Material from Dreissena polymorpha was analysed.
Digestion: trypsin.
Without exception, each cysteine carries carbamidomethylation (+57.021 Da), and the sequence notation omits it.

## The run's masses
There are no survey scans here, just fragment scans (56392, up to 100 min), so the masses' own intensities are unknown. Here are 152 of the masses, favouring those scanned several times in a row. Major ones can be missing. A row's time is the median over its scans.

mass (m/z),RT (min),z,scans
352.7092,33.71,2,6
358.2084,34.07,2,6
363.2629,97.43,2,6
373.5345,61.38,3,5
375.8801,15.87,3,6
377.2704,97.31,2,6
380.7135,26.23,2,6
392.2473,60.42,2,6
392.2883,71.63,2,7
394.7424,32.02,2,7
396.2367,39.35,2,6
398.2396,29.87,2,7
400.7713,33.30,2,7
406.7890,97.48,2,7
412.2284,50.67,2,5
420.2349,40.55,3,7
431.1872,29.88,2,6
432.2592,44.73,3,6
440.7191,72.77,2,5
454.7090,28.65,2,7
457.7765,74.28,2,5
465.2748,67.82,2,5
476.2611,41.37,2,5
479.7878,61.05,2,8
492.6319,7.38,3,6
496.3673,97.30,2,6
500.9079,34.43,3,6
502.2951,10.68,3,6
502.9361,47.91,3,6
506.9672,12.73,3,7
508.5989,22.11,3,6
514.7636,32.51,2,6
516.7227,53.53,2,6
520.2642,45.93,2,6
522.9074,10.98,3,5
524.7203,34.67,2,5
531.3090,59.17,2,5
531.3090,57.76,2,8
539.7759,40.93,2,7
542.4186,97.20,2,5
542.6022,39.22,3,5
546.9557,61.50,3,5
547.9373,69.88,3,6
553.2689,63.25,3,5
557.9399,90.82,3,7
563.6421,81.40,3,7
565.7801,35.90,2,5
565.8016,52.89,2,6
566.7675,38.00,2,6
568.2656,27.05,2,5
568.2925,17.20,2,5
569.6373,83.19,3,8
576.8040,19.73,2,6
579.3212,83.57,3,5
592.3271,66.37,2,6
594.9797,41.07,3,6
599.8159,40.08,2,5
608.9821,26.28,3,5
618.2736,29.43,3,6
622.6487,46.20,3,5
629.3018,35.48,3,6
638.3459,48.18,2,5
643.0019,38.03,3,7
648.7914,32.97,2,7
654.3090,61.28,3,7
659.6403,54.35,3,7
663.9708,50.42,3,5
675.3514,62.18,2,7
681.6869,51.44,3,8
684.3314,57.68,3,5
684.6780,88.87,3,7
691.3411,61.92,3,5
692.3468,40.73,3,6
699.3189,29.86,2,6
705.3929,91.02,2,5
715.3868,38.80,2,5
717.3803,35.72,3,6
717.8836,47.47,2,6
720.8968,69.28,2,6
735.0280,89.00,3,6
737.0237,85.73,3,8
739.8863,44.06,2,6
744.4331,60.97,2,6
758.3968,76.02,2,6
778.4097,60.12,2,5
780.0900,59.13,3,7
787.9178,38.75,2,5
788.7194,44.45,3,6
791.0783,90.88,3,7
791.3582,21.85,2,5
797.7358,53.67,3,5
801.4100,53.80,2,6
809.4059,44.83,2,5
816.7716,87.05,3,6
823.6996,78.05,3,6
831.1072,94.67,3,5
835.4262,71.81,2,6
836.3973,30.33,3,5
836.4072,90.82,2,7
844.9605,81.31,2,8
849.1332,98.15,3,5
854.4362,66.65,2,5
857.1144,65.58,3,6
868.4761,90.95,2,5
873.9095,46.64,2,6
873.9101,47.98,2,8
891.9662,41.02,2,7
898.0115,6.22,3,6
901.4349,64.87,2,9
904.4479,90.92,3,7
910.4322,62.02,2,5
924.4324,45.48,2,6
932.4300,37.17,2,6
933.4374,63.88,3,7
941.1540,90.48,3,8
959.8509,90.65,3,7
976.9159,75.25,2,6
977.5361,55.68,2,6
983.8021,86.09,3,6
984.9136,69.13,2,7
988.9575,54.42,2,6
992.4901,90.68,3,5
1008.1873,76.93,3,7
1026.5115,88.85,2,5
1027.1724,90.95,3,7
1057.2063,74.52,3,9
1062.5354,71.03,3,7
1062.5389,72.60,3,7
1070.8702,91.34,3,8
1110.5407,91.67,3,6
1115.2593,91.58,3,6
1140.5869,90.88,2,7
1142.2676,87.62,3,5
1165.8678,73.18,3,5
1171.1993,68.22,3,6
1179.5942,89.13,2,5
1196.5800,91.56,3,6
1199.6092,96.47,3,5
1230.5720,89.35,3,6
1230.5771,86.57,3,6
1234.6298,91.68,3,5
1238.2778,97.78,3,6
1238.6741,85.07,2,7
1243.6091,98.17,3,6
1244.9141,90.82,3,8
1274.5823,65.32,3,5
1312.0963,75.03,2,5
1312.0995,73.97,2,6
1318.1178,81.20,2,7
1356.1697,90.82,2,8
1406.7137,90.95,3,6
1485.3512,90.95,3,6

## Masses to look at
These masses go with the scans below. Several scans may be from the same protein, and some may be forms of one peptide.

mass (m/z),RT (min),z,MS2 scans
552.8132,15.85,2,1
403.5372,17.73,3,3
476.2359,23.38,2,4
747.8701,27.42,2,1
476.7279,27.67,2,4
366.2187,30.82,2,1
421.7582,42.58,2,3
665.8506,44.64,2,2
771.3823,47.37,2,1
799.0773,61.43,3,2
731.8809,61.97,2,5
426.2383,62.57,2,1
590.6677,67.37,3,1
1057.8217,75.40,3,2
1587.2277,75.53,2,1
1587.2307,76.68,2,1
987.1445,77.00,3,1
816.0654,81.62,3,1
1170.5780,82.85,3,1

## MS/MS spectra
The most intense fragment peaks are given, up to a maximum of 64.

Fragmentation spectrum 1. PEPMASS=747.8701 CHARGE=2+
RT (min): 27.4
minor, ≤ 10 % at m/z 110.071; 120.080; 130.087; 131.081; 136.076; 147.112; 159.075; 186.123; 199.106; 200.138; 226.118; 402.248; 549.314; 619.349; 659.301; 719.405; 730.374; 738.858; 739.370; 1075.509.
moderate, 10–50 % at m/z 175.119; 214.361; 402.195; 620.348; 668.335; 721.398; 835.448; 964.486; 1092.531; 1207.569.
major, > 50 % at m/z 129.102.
Candidate: SAKDQENTAFQVR selected as M+1
Probability correct: 0.99
Protein: Uncharacterized protein (DPMN_012818, A0A9D4S366)
What each peak is:
imm. F	120.080
a2	131.081
b2	159.075
y1	175.119
internal-AK	200.138
b4	402.195
y3	402.248
y4	549.314
y5	620.348
b6	659.301
y11 2+	668.335
y6	721.398
parent-NH3 2+	738.858
y7	835.448
y8	964.486
y9-NH3	1075.509
y9	1092.531
y10	1207.569

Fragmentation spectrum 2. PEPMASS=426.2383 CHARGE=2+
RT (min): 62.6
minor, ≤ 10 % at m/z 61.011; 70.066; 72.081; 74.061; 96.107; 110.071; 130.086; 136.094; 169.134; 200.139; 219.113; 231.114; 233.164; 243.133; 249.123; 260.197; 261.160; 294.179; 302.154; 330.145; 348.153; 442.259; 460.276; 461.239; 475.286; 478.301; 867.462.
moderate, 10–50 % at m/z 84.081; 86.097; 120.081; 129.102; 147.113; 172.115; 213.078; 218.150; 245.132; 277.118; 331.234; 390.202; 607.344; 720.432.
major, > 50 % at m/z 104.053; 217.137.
Candidate: MLFELAK
Probability correct: 0.99
Protein: Uncharacterized protein (DPMN_012818, A0A9D4S366)
What each peak is:
imm. K-NH3	84.081
imm. L/I	86.097
imm. M	104.053
imm. F	120.081
y1-H2O	129.102
y1-NH3	130.086
y1	147.113
y2-H2O	200.139
a2	217.137
y2	218.150
internal-LF-CO	233.164
internal-EL	243.133
b2	245.132
internal-FE-CO	249.123
internal-LF	261.160
internal-FE	277.118
y3	331.234
internal-LFE	390.202
y4-H2O	442.259
y4	460.276
internal-FELA	461.239
y5	607.344
y6	720.432

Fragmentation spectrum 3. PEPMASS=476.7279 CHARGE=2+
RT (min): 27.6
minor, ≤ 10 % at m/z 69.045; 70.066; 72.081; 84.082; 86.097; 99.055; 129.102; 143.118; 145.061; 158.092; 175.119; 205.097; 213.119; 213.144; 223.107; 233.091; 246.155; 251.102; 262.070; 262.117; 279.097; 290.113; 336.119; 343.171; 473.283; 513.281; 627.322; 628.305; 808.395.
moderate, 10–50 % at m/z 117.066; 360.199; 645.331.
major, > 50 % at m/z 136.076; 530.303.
Candidate: GSYN(deam)GLNAR
Probability correct: 0.99
Protein: Jacalin-type lectin domain-containing protein (DPMN_032081, A0A9D4M163)
What each peak is:
imm. L/I	86.097
a2	117.066
imm. Y	136.076
b2	145.061
y1-NH3	158.092
y1	175.119
internal-SY-CO	223.107
internal-SY-H2O	233.091
y2	246.155
internal-SY	251.102
internal-YN(deam)	279.097
b3-H2O	290.113
internal-YN(deam)G	336.119
y3-NH3	343.171
y3	360.199
y4	473.283
y5-NH3	513.281
y5	530.303
y6-NH3	628.305
y6	645.331
y7	808.395

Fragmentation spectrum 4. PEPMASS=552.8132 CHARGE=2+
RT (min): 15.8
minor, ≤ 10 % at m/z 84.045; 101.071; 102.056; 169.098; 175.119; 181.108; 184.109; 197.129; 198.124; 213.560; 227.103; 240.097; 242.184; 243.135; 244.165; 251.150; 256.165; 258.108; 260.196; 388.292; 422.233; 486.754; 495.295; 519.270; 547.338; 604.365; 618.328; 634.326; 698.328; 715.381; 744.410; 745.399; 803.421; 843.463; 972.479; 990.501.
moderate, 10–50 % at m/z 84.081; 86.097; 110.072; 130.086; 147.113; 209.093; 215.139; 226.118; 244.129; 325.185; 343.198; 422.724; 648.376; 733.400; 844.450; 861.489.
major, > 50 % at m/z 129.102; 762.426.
Candidate: DKVNTFRPK
Probability correct: 0.99
Protein: MOB kinase activator 3B (DPMN_001549, A0A9D4MJI6)
What each peak is:
imm. K-NH3	84.081
y1-H2O	129.102
y1-NH3	130.086
y1	147.113
b2-H2O	226.118
b2-NH3	227.103
b2	244.129
y2	244.165
b3-H2O	325.185
b3	343.198
y8 2+	495.295
internal-NTFR	519.270
y4	547.338
y6-H2O	744.410
y6-NH3	745.399
y6	762.426
y7	861.489

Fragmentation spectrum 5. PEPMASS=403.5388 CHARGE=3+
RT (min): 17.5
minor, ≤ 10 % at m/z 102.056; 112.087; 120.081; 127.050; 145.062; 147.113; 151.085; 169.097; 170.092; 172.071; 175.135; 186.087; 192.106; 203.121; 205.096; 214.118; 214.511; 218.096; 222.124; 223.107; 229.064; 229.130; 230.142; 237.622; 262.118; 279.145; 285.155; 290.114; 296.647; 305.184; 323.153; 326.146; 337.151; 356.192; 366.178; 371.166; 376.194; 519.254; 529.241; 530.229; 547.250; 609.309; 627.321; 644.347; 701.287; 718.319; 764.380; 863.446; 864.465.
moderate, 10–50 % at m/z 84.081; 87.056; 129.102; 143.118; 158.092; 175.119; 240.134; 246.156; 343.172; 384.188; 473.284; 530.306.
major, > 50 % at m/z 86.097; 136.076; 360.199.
Compared with scan 3, this peptide measures about 256.15 Da heavier. The peaks in common include that scan's y1, y2, y3, y4 and y5.
Candidate: EKGSYNGLNAR
Probability correct: 0.99
Protein: Jacalin-type lectin domain-containing protein (DPMN_032081, A0A9D4M163)
What each peak is:
imm. K-NH3	84.081
imm. L/I	86.097
imm. N	87.056
a1	102.056
imm. R-NH3	112.087
internal-GS-H2O	127.050
imm. Y	136.076
internal-GS	145.062
y1-NH3	158.092
internal-NG	172.071
y1	175.119
internal-NA	186.087
y2-NH3	229.130
b2-H2O	240.134
y2	246.156
internal-NGL	285.155
y3-NH3	343.172
internal-GLNA	356.192
y3	360.199
b4-H2O	384.188
y4	473.284
y5	530.306
b5-H2O	547.250
y6-NH3	627.321
y6	644.347
b7-H2O	718.319

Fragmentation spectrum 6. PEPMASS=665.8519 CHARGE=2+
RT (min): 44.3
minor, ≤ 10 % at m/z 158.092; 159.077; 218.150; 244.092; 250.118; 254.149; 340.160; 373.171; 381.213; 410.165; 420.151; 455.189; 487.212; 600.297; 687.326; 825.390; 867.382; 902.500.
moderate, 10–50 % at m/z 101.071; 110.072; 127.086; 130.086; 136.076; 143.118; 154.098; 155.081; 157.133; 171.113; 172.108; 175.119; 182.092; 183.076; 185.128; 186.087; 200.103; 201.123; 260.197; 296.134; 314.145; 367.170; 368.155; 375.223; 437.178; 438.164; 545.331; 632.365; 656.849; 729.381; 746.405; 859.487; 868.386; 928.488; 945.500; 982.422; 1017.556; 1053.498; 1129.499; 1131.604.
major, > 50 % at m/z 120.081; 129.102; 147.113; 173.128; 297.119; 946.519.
Candidate: QANASLNSGIDLK
Probability correct: 0.99
Protein: MOB kinase activator 3B (DPMN_001549, A0A9D4MJI6)
What each peak is:
a1	101.071
y1-H2O	129.102
y1-NH3	130.086
internal-GI-CO	143.118
y1	147.113
internal-AN-CO	158.092
internal-AS	159.077
internal-GI	171.113
a2	172.108
internal-SL-CO	173.128
b2-H2O	182.092
b2-NH3	183.076
internal-AN	186.087
b2	200.103
internal-SL	201.123
y2	260.197
b3-H2O	296.134
b3-NH3	297.119
b3	314.145
b4-H2O	367.170
b4-NH3	368.155
internal-SGID	373.171
y3	375.223
b5-NH3	455.189
y5	545.331
y6	632.365
parent-H2O 2+	656.849
y7-NH3	729.381
y7	746.405
b9-H2O	825.390
y8	859.487
y9	946.519
y10	1017.556
b11-H2O	1053.498
y11	1131.604

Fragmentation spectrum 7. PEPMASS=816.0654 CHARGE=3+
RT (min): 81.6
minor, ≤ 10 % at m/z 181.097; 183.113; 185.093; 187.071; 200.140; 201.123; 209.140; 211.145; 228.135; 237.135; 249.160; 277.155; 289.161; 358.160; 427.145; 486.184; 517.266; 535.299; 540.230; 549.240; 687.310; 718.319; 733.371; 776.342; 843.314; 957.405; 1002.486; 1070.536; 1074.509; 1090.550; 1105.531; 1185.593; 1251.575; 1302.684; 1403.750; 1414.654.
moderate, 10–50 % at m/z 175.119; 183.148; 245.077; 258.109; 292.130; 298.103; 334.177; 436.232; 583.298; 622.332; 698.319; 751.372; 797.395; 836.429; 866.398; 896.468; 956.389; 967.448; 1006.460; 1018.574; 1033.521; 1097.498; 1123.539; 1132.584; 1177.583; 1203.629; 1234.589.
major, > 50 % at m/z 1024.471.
Candidate: LPSGEDQNDWVAVHVVDFFNR selected as M+2
Probability correct: 0.98
Protein: MOB kinase activator 3B (DPMN_001549, A0A9D4MJI6)
What each peak is:
y1	175.119
a2	183.148
b2	211.145
y2	289.161
y3	436.232
internal-PSGED	486.184
y8 2+	517.266
y4	583.298
y5	698.319
y6	797.395
y7	896.468
b9	956.389
y8	1033.521
y9	1132.584
y10	1203.629
y11	1302.684

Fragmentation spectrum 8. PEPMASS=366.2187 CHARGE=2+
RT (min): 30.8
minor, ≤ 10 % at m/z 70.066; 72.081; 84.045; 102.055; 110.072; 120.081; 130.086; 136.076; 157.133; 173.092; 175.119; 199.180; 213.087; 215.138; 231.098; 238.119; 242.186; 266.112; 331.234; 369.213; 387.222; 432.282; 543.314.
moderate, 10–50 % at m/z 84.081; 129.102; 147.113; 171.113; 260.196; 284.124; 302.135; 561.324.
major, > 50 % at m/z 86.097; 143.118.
Candidate: VAETALK
Probability correct: 0.90
Protein: AIG1-type G domain-containing protein (DPMN_145174, A0A9D4F844)
What each peak is:
imm. V	72.081
imm. E-H2O	84.045
imm. K-NH3	84.081
imm. L/I	86.097
imm. E	102.055
y1-H2O	129.102
y1-NH3	130.086
a2	143.118
y1	147.113
b2	171.113
internal-TA	173.092
internal-ET-H2O	213.087
internal-ET	231.098
y2-H2O	242.186
y2	260.196
internal-AET-H2O	284.124
internal-AET	302.135
y3	331.234
y4	432.282
y5-H2O	543.314
y5	561.324

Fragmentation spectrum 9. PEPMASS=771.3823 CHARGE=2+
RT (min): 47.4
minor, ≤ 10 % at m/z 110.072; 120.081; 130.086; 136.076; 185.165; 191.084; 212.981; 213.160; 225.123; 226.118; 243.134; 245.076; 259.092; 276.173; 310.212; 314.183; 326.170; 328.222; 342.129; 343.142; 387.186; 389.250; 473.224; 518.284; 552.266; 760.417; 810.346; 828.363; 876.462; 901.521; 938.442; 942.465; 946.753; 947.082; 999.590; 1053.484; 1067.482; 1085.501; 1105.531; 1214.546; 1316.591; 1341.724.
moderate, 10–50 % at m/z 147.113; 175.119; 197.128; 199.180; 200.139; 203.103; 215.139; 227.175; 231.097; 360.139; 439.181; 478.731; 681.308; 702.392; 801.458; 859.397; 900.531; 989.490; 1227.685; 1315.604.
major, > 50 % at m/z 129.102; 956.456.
Candidate: LITEEPPEDIEEK
Probability correct: 0.99
Protein: Uncharacterized protein (DPMN_013025, A0A9D4N4K7)
What each peak is:
y1-H2O	129.102
y1-NH3	130.086
y1	147.113
a2	199.180
b2	227.175
b3-H2O	310.212
b3	328.222
internal-PED	342.129
internal-TEE	360.139
y3-H2O	387.186
internal-PPED	439.181
internal-ITEE	473.224
y8 2+	478.731
y4	518.284
internal-PPEDI	552.266
internal-PPEDIE	681.308
y7	859.397
y8-H2O	938.442
y8	956.456
y9-H2O	1067.482
y9	1085.501
y10	1214.546
y11	1315.604

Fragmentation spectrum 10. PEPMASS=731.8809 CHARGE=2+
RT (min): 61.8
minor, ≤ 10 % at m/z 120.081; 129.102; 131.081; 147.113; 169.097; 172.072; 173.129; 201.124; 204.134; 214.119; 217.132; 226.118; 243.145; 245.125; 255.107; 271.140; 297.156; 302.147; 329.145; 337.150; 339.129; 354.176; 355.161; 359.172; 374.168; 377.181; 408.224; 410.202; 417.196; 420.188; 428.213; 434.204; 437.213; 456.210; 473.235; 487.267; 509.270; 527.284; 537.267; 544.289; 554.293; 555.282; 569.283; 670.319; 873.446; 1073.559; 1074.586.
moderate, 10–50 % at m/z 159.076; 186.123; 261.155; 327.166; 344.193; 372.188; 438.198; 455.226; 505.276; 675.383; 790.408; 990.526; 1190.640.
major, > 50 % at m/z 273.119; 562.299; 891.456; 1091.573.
Candidate: TGNVTVTDLGPFGGK
Probability correct: 0.99
Protein: Jacalin-type lectin domain-containing protein (DPMN_032081, A0A9D4M163)
What each peak is:
imm. F	120.081
y1-H2O	129.102
a2	131.081
y1	147.113
b2	159.076
internal-GN	172.072
internal-VT-CO	173.129
y2-H2O	186.123
internal-VT	201.124
y2	204.134
internal-NV	214.119
y3-H2O	243.145
a3	245.125
b3-H2O	255.107
y3	261.155
internal-GNV	271.140
b3	273.119
a4	344.193
b4-H2O	354.176
b4-NH3	355.161
internal-GPFG	359.172
b4	372.188
y4	408.224
internal-TVTD	417.196
b5-H2O	455.226
b5-NH3	456.210
b5	473.235
y5	505.276
b6-H2O	554.293
b6-NH3	555.282
y6	562.299
y7	675.383
y8	790.408
y9-H2O	873.446
y9	891.456
y10	990.526
y11-H2O	1073.559
y11	1091.573
y12	1190.640

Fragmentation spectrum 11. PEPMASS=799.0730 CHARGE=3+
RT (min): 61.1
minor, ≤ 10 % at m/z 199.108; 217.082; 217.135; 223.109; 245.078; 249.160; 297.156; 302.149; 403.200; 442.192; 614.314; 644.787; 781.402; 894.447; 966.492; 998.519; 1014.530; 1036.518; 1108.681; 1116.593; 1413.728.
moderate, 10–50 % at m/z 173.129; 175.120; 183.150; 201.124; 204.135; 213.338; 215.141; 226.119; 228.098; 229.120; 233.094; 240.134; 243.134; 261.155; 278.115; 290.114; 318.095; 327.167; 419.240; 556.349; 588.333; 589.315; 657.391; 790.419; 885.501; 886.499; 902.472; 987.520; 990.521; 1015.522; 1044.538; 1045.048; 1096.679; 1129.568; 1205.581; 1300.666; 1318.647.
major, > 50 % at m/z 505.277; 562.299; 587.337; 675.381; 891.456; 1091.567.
Compared with scan 10, the neutral mass is about 932.45 Da heavier. Shared peaks include scan 10's y3, y5, y6, y7, y8, y9, y10 and y11. Shifted by that mass: scan 10's b3 to 1205.581 (b12 here).
Candidate: GSYNGLNARTGNVTVTDLGPFGGK
Probability correct: 0.99
Protein: Jacalin-type lectin domain-containing protein (DPMN_032081, A0A9D4M163)
What each peak is:
internal-VT-CO	173.129
internal-VT	201.124
y2	204.135
internal-TD	217.082
internal-DL	229.120
y3	261.155
internal-YN	278.115
b3-H2O	290.114
internal-GPF	302.149
y5	505.277
y6	562.299
y7	675.381
y8	790.419
y9	891.456
y18 2+	902.472
y20 2+	987.520
y10	990.521
y21 2+	1044.538
y11	1091.567
b12	1205.581

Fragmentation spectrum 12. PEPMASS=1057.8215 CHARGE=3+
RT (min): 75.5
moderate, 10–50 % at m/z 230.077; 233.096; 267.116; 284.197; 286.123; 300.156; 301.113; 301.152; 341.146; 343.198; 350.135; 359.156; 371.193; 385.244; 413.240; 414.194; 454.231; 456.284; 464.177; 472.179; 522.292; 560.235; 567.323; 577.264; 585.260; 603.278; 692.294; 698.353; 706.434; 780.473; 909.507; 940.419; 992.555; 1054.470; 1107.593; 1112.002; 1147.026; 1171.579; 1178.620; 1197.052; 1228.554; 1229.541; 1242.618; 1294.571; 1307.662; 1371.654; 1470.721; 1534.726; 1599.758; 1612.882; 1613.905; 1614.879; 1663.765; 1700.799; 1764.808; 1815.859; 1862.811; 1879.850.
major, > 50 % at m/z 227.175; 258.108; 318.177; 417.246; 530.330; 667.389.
Candidate: ILGEATMYADNIDTEYEADM(ox)ELHLVNGK
Probability correct: 0.99
Protein: Jacalin-type lectin domain-containing protein (DPMN_032081, A0A9D4M163)
What each peak is:
b2	227.175
internal-DN	230.077
internal-TM	233.096
internal-GEA	258.108
b3	284.197
internal-LGE	300.156
internal-ADN	301.113
y3-NH3	301.152
y3	318.177
internal-YAD	350.135
internal-GEAT	359.156
internal-LGEA	371.193
a4	385.244
b4	413.240
y4	417.246
internal-YADN	464.177
y5	530.330
y6	667.389
b7-H2O	698.353
y7	780.473
y16 2+	940.419
y9-CH4SO	992.555
y20 2+	1147.026
y10	1171.579
y11-CH4SO	1178.620
y21 2+	1228.554
y11	1242.618
y12-CH4SO	1307.662
y12	1371.654
y13-CH4SO	1470.721
y13	1534.726
y14-CH4SO	1599.758
y14	1663.765
y15	1764.808
y16-NH3	1862.811
y16	1879.850

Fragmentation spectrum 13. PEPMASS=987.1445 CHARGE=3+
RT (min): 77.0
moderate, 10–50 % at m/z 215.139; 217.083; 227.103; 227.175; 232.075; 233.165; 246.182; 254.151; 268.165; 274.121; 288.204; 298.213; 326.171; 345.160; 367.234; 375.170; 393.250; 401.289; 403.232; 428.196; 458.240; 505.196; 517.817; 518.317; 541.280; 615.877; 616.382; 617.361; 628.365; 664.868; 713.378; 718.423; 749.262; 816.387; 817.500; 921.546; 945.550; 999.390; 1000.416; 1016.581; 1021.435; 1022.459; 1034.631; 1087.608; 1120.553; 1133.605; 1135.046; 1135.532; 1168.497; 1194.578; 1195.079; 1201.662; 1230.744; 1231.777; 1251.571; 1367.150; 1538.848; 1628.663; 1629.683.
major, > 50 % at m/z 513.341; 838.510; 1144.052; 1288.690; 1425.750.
Candidate: LIACLTPEYDEDIHSNAAQSLTDIIR selected as M+1
Probability correct: 0.50
Protein: Uncharacterized protein (DPMN_013025, A0A9D4N4K7), if the peptide is right
What each peak is:
b2	227.175
y2	288.204
b3	298.213
internal-IAC	345.160
internal-CLT	375.170
y3	401.289
b4	458.240
internal-PEYD	505.196
y5	617.361
y13 2+	713.378
internal-PEYDED	749.262
y8	945.550
y9	1016.581
y10	1087.608
y20-H2O 2+	1135.046
y20-NH3 2+	1135.532
y20 2+	1144.052
y21 2+	1194.578
y21 2+ iso1	1195.079
y11	1201.662
y12	1288.690
y13	1425.750
y14	1538.848

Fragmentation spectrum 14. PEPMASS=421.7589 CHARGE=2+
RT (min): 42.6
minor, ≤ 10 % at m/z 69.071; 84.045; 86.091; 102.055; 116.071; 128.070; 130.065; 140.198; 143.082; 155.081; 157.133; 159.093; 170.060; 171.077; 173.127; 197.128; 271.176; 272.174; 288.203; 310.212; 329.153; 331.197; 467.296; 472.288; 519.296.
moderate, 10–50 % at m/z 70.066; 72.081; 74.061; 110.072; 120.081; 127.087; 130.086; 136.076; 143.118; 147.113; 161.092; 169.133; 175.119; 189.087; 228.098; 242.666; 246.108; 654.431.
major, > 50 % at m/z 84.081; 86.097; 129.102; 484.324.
Candidate: TSGIPVIR
Probability correct: 0.99
Protein: GOLD domain-containing protein (DPMN_181313, A0A9D4DE74)
What each peak is:
imm. P	70.066
imm. V	72.081
a1	74.061
imm. L/I	86.097
a2	161.092
internal-PV-CO	169.133
b2-H2O	171.077
y1	175.119
b2	189.087
internal-PV	197.128
b3-H2O	228.098
y4 2+	242.666
b3	246.108
y2-NH3	271.176
y2	288.203
internal-IPV	310.212
y4-NH3	467.296
y4	484.324
y6	654.431

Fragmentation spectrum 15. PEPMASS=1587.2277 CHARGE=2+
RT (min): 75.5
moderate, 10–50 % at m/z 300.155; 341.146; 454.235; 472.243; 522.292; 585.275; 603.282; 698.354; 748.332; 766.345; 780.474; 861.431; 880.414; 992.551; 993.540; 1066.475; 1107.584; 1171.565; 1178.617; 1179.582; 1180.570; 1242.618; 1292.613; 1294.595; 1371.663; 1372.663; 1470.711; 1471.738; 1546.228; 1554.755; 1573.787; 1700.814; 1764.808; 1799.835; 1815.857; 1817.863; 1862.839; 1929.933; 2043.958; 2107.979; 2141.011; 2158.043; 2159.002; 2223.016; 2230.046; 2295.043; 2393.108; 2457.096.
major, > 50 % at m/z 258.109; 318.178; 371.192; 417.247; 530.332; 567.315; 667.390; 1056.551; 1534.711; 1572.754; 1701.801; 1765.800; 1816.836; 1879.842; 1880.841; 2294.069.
Candidate: ILGEATMYADNIDTEYEADM(ox)ELHLVNGK selected as M+2
Probability correct: 0.55
Competing matches: ILGEATMYADN(deam)IDTEYEADM(ox)ELHLVNGK selected as M+1, 0.30
Deamidation and a 13C precursor both add about 1 Da.
Protein: Jacalin-type lectin domain-containing protein (DPMN_032081, A0A9D4M163)
What each peak is, assuming the first:
internal-GEA	258.109
internal-LGE	300.155
y3	318.178
internal-LGEA	371.192
y4	417.247
y5	530.332
b6-H2O	567.315
y6	667.390
b7-H2O	698.354
y7	780.474
y9-CH4SO	992.551
y9	1056.551
y10-CH4SO	1107.584
y11-CH4SO	1178.617
y11	1242.618
b12	1292.613
y12	1371.663
y12 iso1	1372.663
y13	1534.711
y15-CH4SO	1700.814
y15	1764.808
y15 iso1	1765.800
y16	1879.842
y16 iso1	1880.841

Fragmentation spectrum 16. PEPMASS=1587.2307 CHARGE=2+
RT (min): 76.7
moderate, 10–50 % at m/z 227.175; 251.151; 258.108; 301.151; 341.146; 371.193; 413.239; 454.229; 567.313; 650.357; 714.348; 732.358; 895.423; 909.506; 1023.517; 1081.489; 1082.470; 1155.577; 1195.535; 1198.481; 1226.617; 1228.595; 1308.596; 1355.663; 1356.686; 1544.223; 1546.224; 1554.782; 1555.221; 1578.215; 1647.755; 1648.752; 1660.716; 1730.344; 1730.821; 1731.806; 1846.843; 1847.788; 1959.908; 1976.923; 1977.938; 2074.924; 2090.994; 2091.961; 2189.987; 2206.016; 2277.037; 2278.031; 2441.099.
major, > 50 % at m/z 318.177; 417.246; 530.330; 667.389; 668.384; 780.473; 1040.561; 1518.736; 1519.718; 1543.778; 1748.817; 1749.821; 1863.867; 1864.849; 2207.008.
Candidate: ILGEATM(ox)YADNIDTEYEADMELHLVNGK selected as M+2
Probability correct: 0.98
Protein: Jacalin-type lectin domain-containing protein (DPMN_032081, A0A9D4M163)
What each peak is:
b2	227.175
internal-LH	251.151
internal-GEA	258.108
y3-NH3	301.151
y3	318.177
internal-LGEA	371.193
b4	413.239
y4	417.246
y5	530.330
b6-H2O	567.313
y6-NH3	650.357
y6	667.389
b7-H2O	714.348
b7	732.358
y7	780.473
b8	895.423
y8	909.506
y9-NH3	1023.517
y9	1040.561
b10	1081.489
y10	1155.577
b11	1195.535
y11	1226.617
b12	1308.596
y12	1355.663
y13	1518.736
y14	1647.755
y14 iso1	1648.752
y15-H2O	1730.821
y15-NH3	1731.806
y15	1748.817
y15 iso1	1749.821
y16-NH3	1846.843
y16	1863.867
y17-NH3	1959.908
y17	1976.923
y17 iso1	1977.938
y18	2090.994
y19	2206.016
y19 iso1	2207.008
y20	2277.037
y20 iso1	2278.031

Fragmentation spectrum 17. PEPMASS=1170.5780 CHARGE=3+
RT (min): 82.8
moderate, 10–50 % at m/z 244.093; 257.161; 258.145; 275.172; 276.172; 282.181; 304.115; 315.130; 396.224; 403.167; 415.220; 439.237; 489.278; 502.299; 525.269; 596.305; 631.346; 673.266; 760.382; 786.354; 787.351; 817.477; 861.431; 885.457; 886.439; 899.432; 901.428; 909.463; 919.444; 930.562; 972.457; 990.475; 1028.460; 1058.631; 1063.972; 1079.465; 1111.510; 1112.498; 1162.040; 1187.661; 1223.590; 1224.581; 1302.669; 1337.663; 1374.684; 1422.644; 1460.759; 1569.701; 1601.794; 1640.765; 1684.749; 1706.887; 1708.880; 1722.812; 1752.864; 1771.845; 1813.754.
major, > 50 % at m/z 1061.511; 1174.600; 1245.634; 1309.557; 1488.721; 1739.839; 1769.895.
Candidate: FKYPNTACELLTSDVPAINEALAETEENIQK selected as M+1
Probability correct: 0.99
Protein: Uncharacterized protein (DPMN_013025, A0A9D4N4K7)
What each peak is:
internal-NE	244.093
y2-H2O	257.161
y2-NH3	258.145
y2	275.172
b2	276.172
internal-PAI	282.181
internal-TSD	304.115
internal-NEA	315.130
internal-PAIN	396.224
internal-CEL	403.167
internal-LAET	415.220
b3	439.237
y4	502.299
internal-PAINE	525.269
internal-PAINEA	596.305
y5	631.346
internal-PNTACE	673.266
y6	760.382
y7	861.431
y16 2+	885.457
y8-H2O	972.457
y8	990.475
y9	1061.511
y10	1174.600
b10	1224.581
y11	1245.634
b11	1337.663
y12	1374.684
y13	1488.721
y14	1601.794
b14	1640.765
b15-NH3	1722.812
b15	1739.839
y16-NH3	1752.864
y16	1769.895

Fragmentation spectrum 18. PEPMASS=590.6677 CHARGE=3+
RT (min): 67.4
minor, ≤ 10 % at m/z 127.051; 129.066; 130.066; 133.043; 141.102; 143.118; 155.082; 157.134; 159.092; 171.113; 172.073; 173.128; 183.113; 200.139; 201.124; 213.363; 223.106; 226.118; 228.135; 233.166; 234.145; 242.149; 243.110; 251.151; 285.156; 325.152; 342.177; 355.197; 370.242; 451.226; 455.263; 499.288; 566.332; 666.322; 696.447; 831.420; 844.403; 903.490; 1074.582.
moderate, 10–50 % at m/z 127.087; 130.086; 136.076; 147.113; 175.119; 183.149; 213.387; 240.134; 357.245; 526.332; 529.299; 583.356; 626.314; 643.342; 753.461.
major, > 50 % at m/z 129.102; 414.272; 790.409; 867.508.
Candidate: KIQGVGLGNIFNDGPIK
Probability correct: 0.99
Protein: SH3 domain-containing protein (DPMN_053807, A0A9D4CMT1)
What each peak is:
internal-GP-CO	127.087
y1-H2O	129.102
y1-NH3	130.086
internal-GL-CO	143.118
y1	147.113
internal-GP	155.082
internal-GL	171.113
internal-GN	172.073
internal-NI-CO	200.139
internal-NI	228.135
internal-IQ	242.149
internal-QGV	285.156
internal-QGVG	342.177
y3	357.245
b3	370.242
y4	414.272
b5	526.332
y5	529.299
b6-NH3	566.332
b6	583.356
y6-NH3	626.314
y6	643.342
b7	696.447
b8	753.461
y7	790.409
b9	867.508
y8	903.490

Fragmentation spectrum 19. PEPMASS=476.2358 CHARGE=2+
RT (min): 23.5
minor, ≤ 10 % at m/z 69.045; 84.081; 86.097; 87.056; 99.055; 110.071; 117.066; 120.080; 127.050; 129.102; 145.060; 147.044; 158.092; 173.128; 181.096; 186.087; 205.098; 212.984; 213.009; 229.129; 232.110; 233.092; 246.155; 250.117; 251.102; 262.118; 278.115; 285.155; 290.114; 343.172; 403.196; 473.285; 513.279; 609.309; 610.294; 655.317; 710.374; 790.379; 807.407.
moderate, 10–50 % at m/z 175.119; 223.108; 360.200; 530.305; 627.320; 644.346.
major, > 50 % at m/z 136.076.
Against scan 3, the neutral mass is about 0.98 Da lighter. The peaks in common include that scan's b2, y1, y2, y3, y4 and y5. Shifted by that mass: scan 3's y6 to 644.346, y7 to 807.407.
Candidate: GSYNGLNAR
Probability correct: 0.99
Protein: Jacalin-type lectin domain-containing protein (DPMN_032081, A0A9D4M163)
What each peak is:
imm. L/I	86.097
imm. N	87.056
a2	117.066
b2-H2O	127.050
imm. Y	136.076
b2	145.060
y1-NH3	158.092
y1	175.119
internal-NA	186.087
internal-SY-CO	223.108
y2-NH3	229.129
internal-SY-H2O	233.092
y2	246.155
internal-YN-CO	250.117
internal-SY	251.102
internal-YN	278.115
internal-NGL	285.155
b3-H2O	290.114
y3-NH3	343.172
y3	360.200
y4	473.285
y5-NH3	513.279
y5	530.305
y6-NH3	627.320
y6	644.346
y7-NH3	790.379
y7	807.407

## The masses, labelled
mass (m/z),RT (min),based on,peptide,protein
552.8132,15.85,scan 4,DKVNTFRPK,MOB kinase activator 3B (A0A9D4MJI6)
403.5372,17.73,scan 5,EKGSYNGLNAR,Jacalin-type lectin domain-containing protein (A0A9D4M163)
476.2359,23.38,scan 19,GSYNGLNAR,Jacalin-type lectin domain-containing protein (A0A9D4M163)
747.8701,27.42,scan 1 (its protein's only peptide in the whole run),SAKDQENTAFQVR selected as M+1,Uncharacterized protein (A0A9D4S366) (rests on one peptide)
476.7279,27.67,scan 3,GSYN(deam)GLNAR,Jacalin-type lectin domain-containing protein (A0A9D4M163)
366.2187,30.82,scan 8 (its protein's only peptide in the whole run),VAETALK,AIG1-type G domain-containing protein (A0A9D4F844) (rests on one peptide)
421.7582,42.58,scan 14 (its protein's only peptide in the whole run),TSGIPVIR,GOLD domain-containing protein (A0A9D4DE74) (rests on one peptide)
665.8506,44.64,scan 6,QANASLNSGIDLK,MOB kinase activator 3B (A0A9D4MJI6)
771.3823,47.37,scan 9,LITEEPPEDIEEK,Uncharacterized protein (A0A9D4N4K7)
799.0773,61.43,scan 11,GSYNGLNARTGNVTVTDLGPFGGK,Jacalin-type lectin domain-containing protein (A0A9D4M163)
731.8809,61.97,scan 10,TGNVTVTDLGPFGGK,Jacalin-type lectin domain-containing protein (A0A9D4M163)
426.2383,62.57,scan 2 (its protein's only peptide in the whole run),MLFELAK,Uncharacterized protein (A0A9D4S366) (rests on one peptide)
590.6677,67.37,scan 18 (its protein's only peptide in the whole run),KIQGVGLGNIFNDGPIK,SH3 domain-containing protein (A0A9D4CMT1) (rests on one peptide)
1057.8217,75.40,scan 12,ILGEATMYADNIDTEYEADM(ox)ELHLVNGK,Jacalin-type lectin domain-containing protein (A0A9D4M163)
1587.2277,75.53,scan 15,ILGEATMYADNIDTEYEADM(ox)ELHLVNGK selected as M+2 (uncertain),Jacalin-type lectin domain-containing protein (A0A9D4M163)
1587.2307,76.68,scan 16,ILGEATM(ox)YADNIDTEYEADMELHLVNGK selected as M+2,Jacalin-type lectin domain-containing protein (A0A9D4M163)
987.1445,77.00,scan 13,LIACLTPEYDEDIHSNAAQSLTDIIR selected as M+1 (uncertain),"Uncharacterized protein (A0A9D4N4K7), if the peptide is right"
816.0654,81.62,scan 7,LPSGEDQNDWVAVHVVDFFNR selected as M+2,MOB kinase activator 3B (A0A9D4MJI6)
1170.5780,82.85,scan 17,FKYPNTACELLTSDVPAINEALAETEENIQK selected as M+1,Uncharacterized protein (A0A9D4N4K7)

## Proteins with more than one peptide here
- Scans 1 and 2: 2 peptides of Uncharacterized protein (DPMN_012818, A0A9D4S366). These scans cover residues 674-686 and 729-735 of its 943 residues.
- Scans 3, 5, 10, 11, 12, 15, 16 and 19: 5 peptides of Jacalin-type lectin domain-containing protein (DPMN_032081, A0A9D4M163). These scans cover residues 307-334 and 340-365 of its 365 residues.
- Scans 4, 6 and 7: 3 peptides of MOB kinase activator 3B (DPMN_001549, A0A9D4MJI6). These scans cover residues 16-24, 39-51 and 56-76 of its 222 residues.
- Scans 9 and 17: 2 peptides of Uncharacterized protein (DPMN_013025, A0A9D4N4K7). These scans cover residues 60-72 and 75-105 of its 286 residues. Scan 13 may belong here too.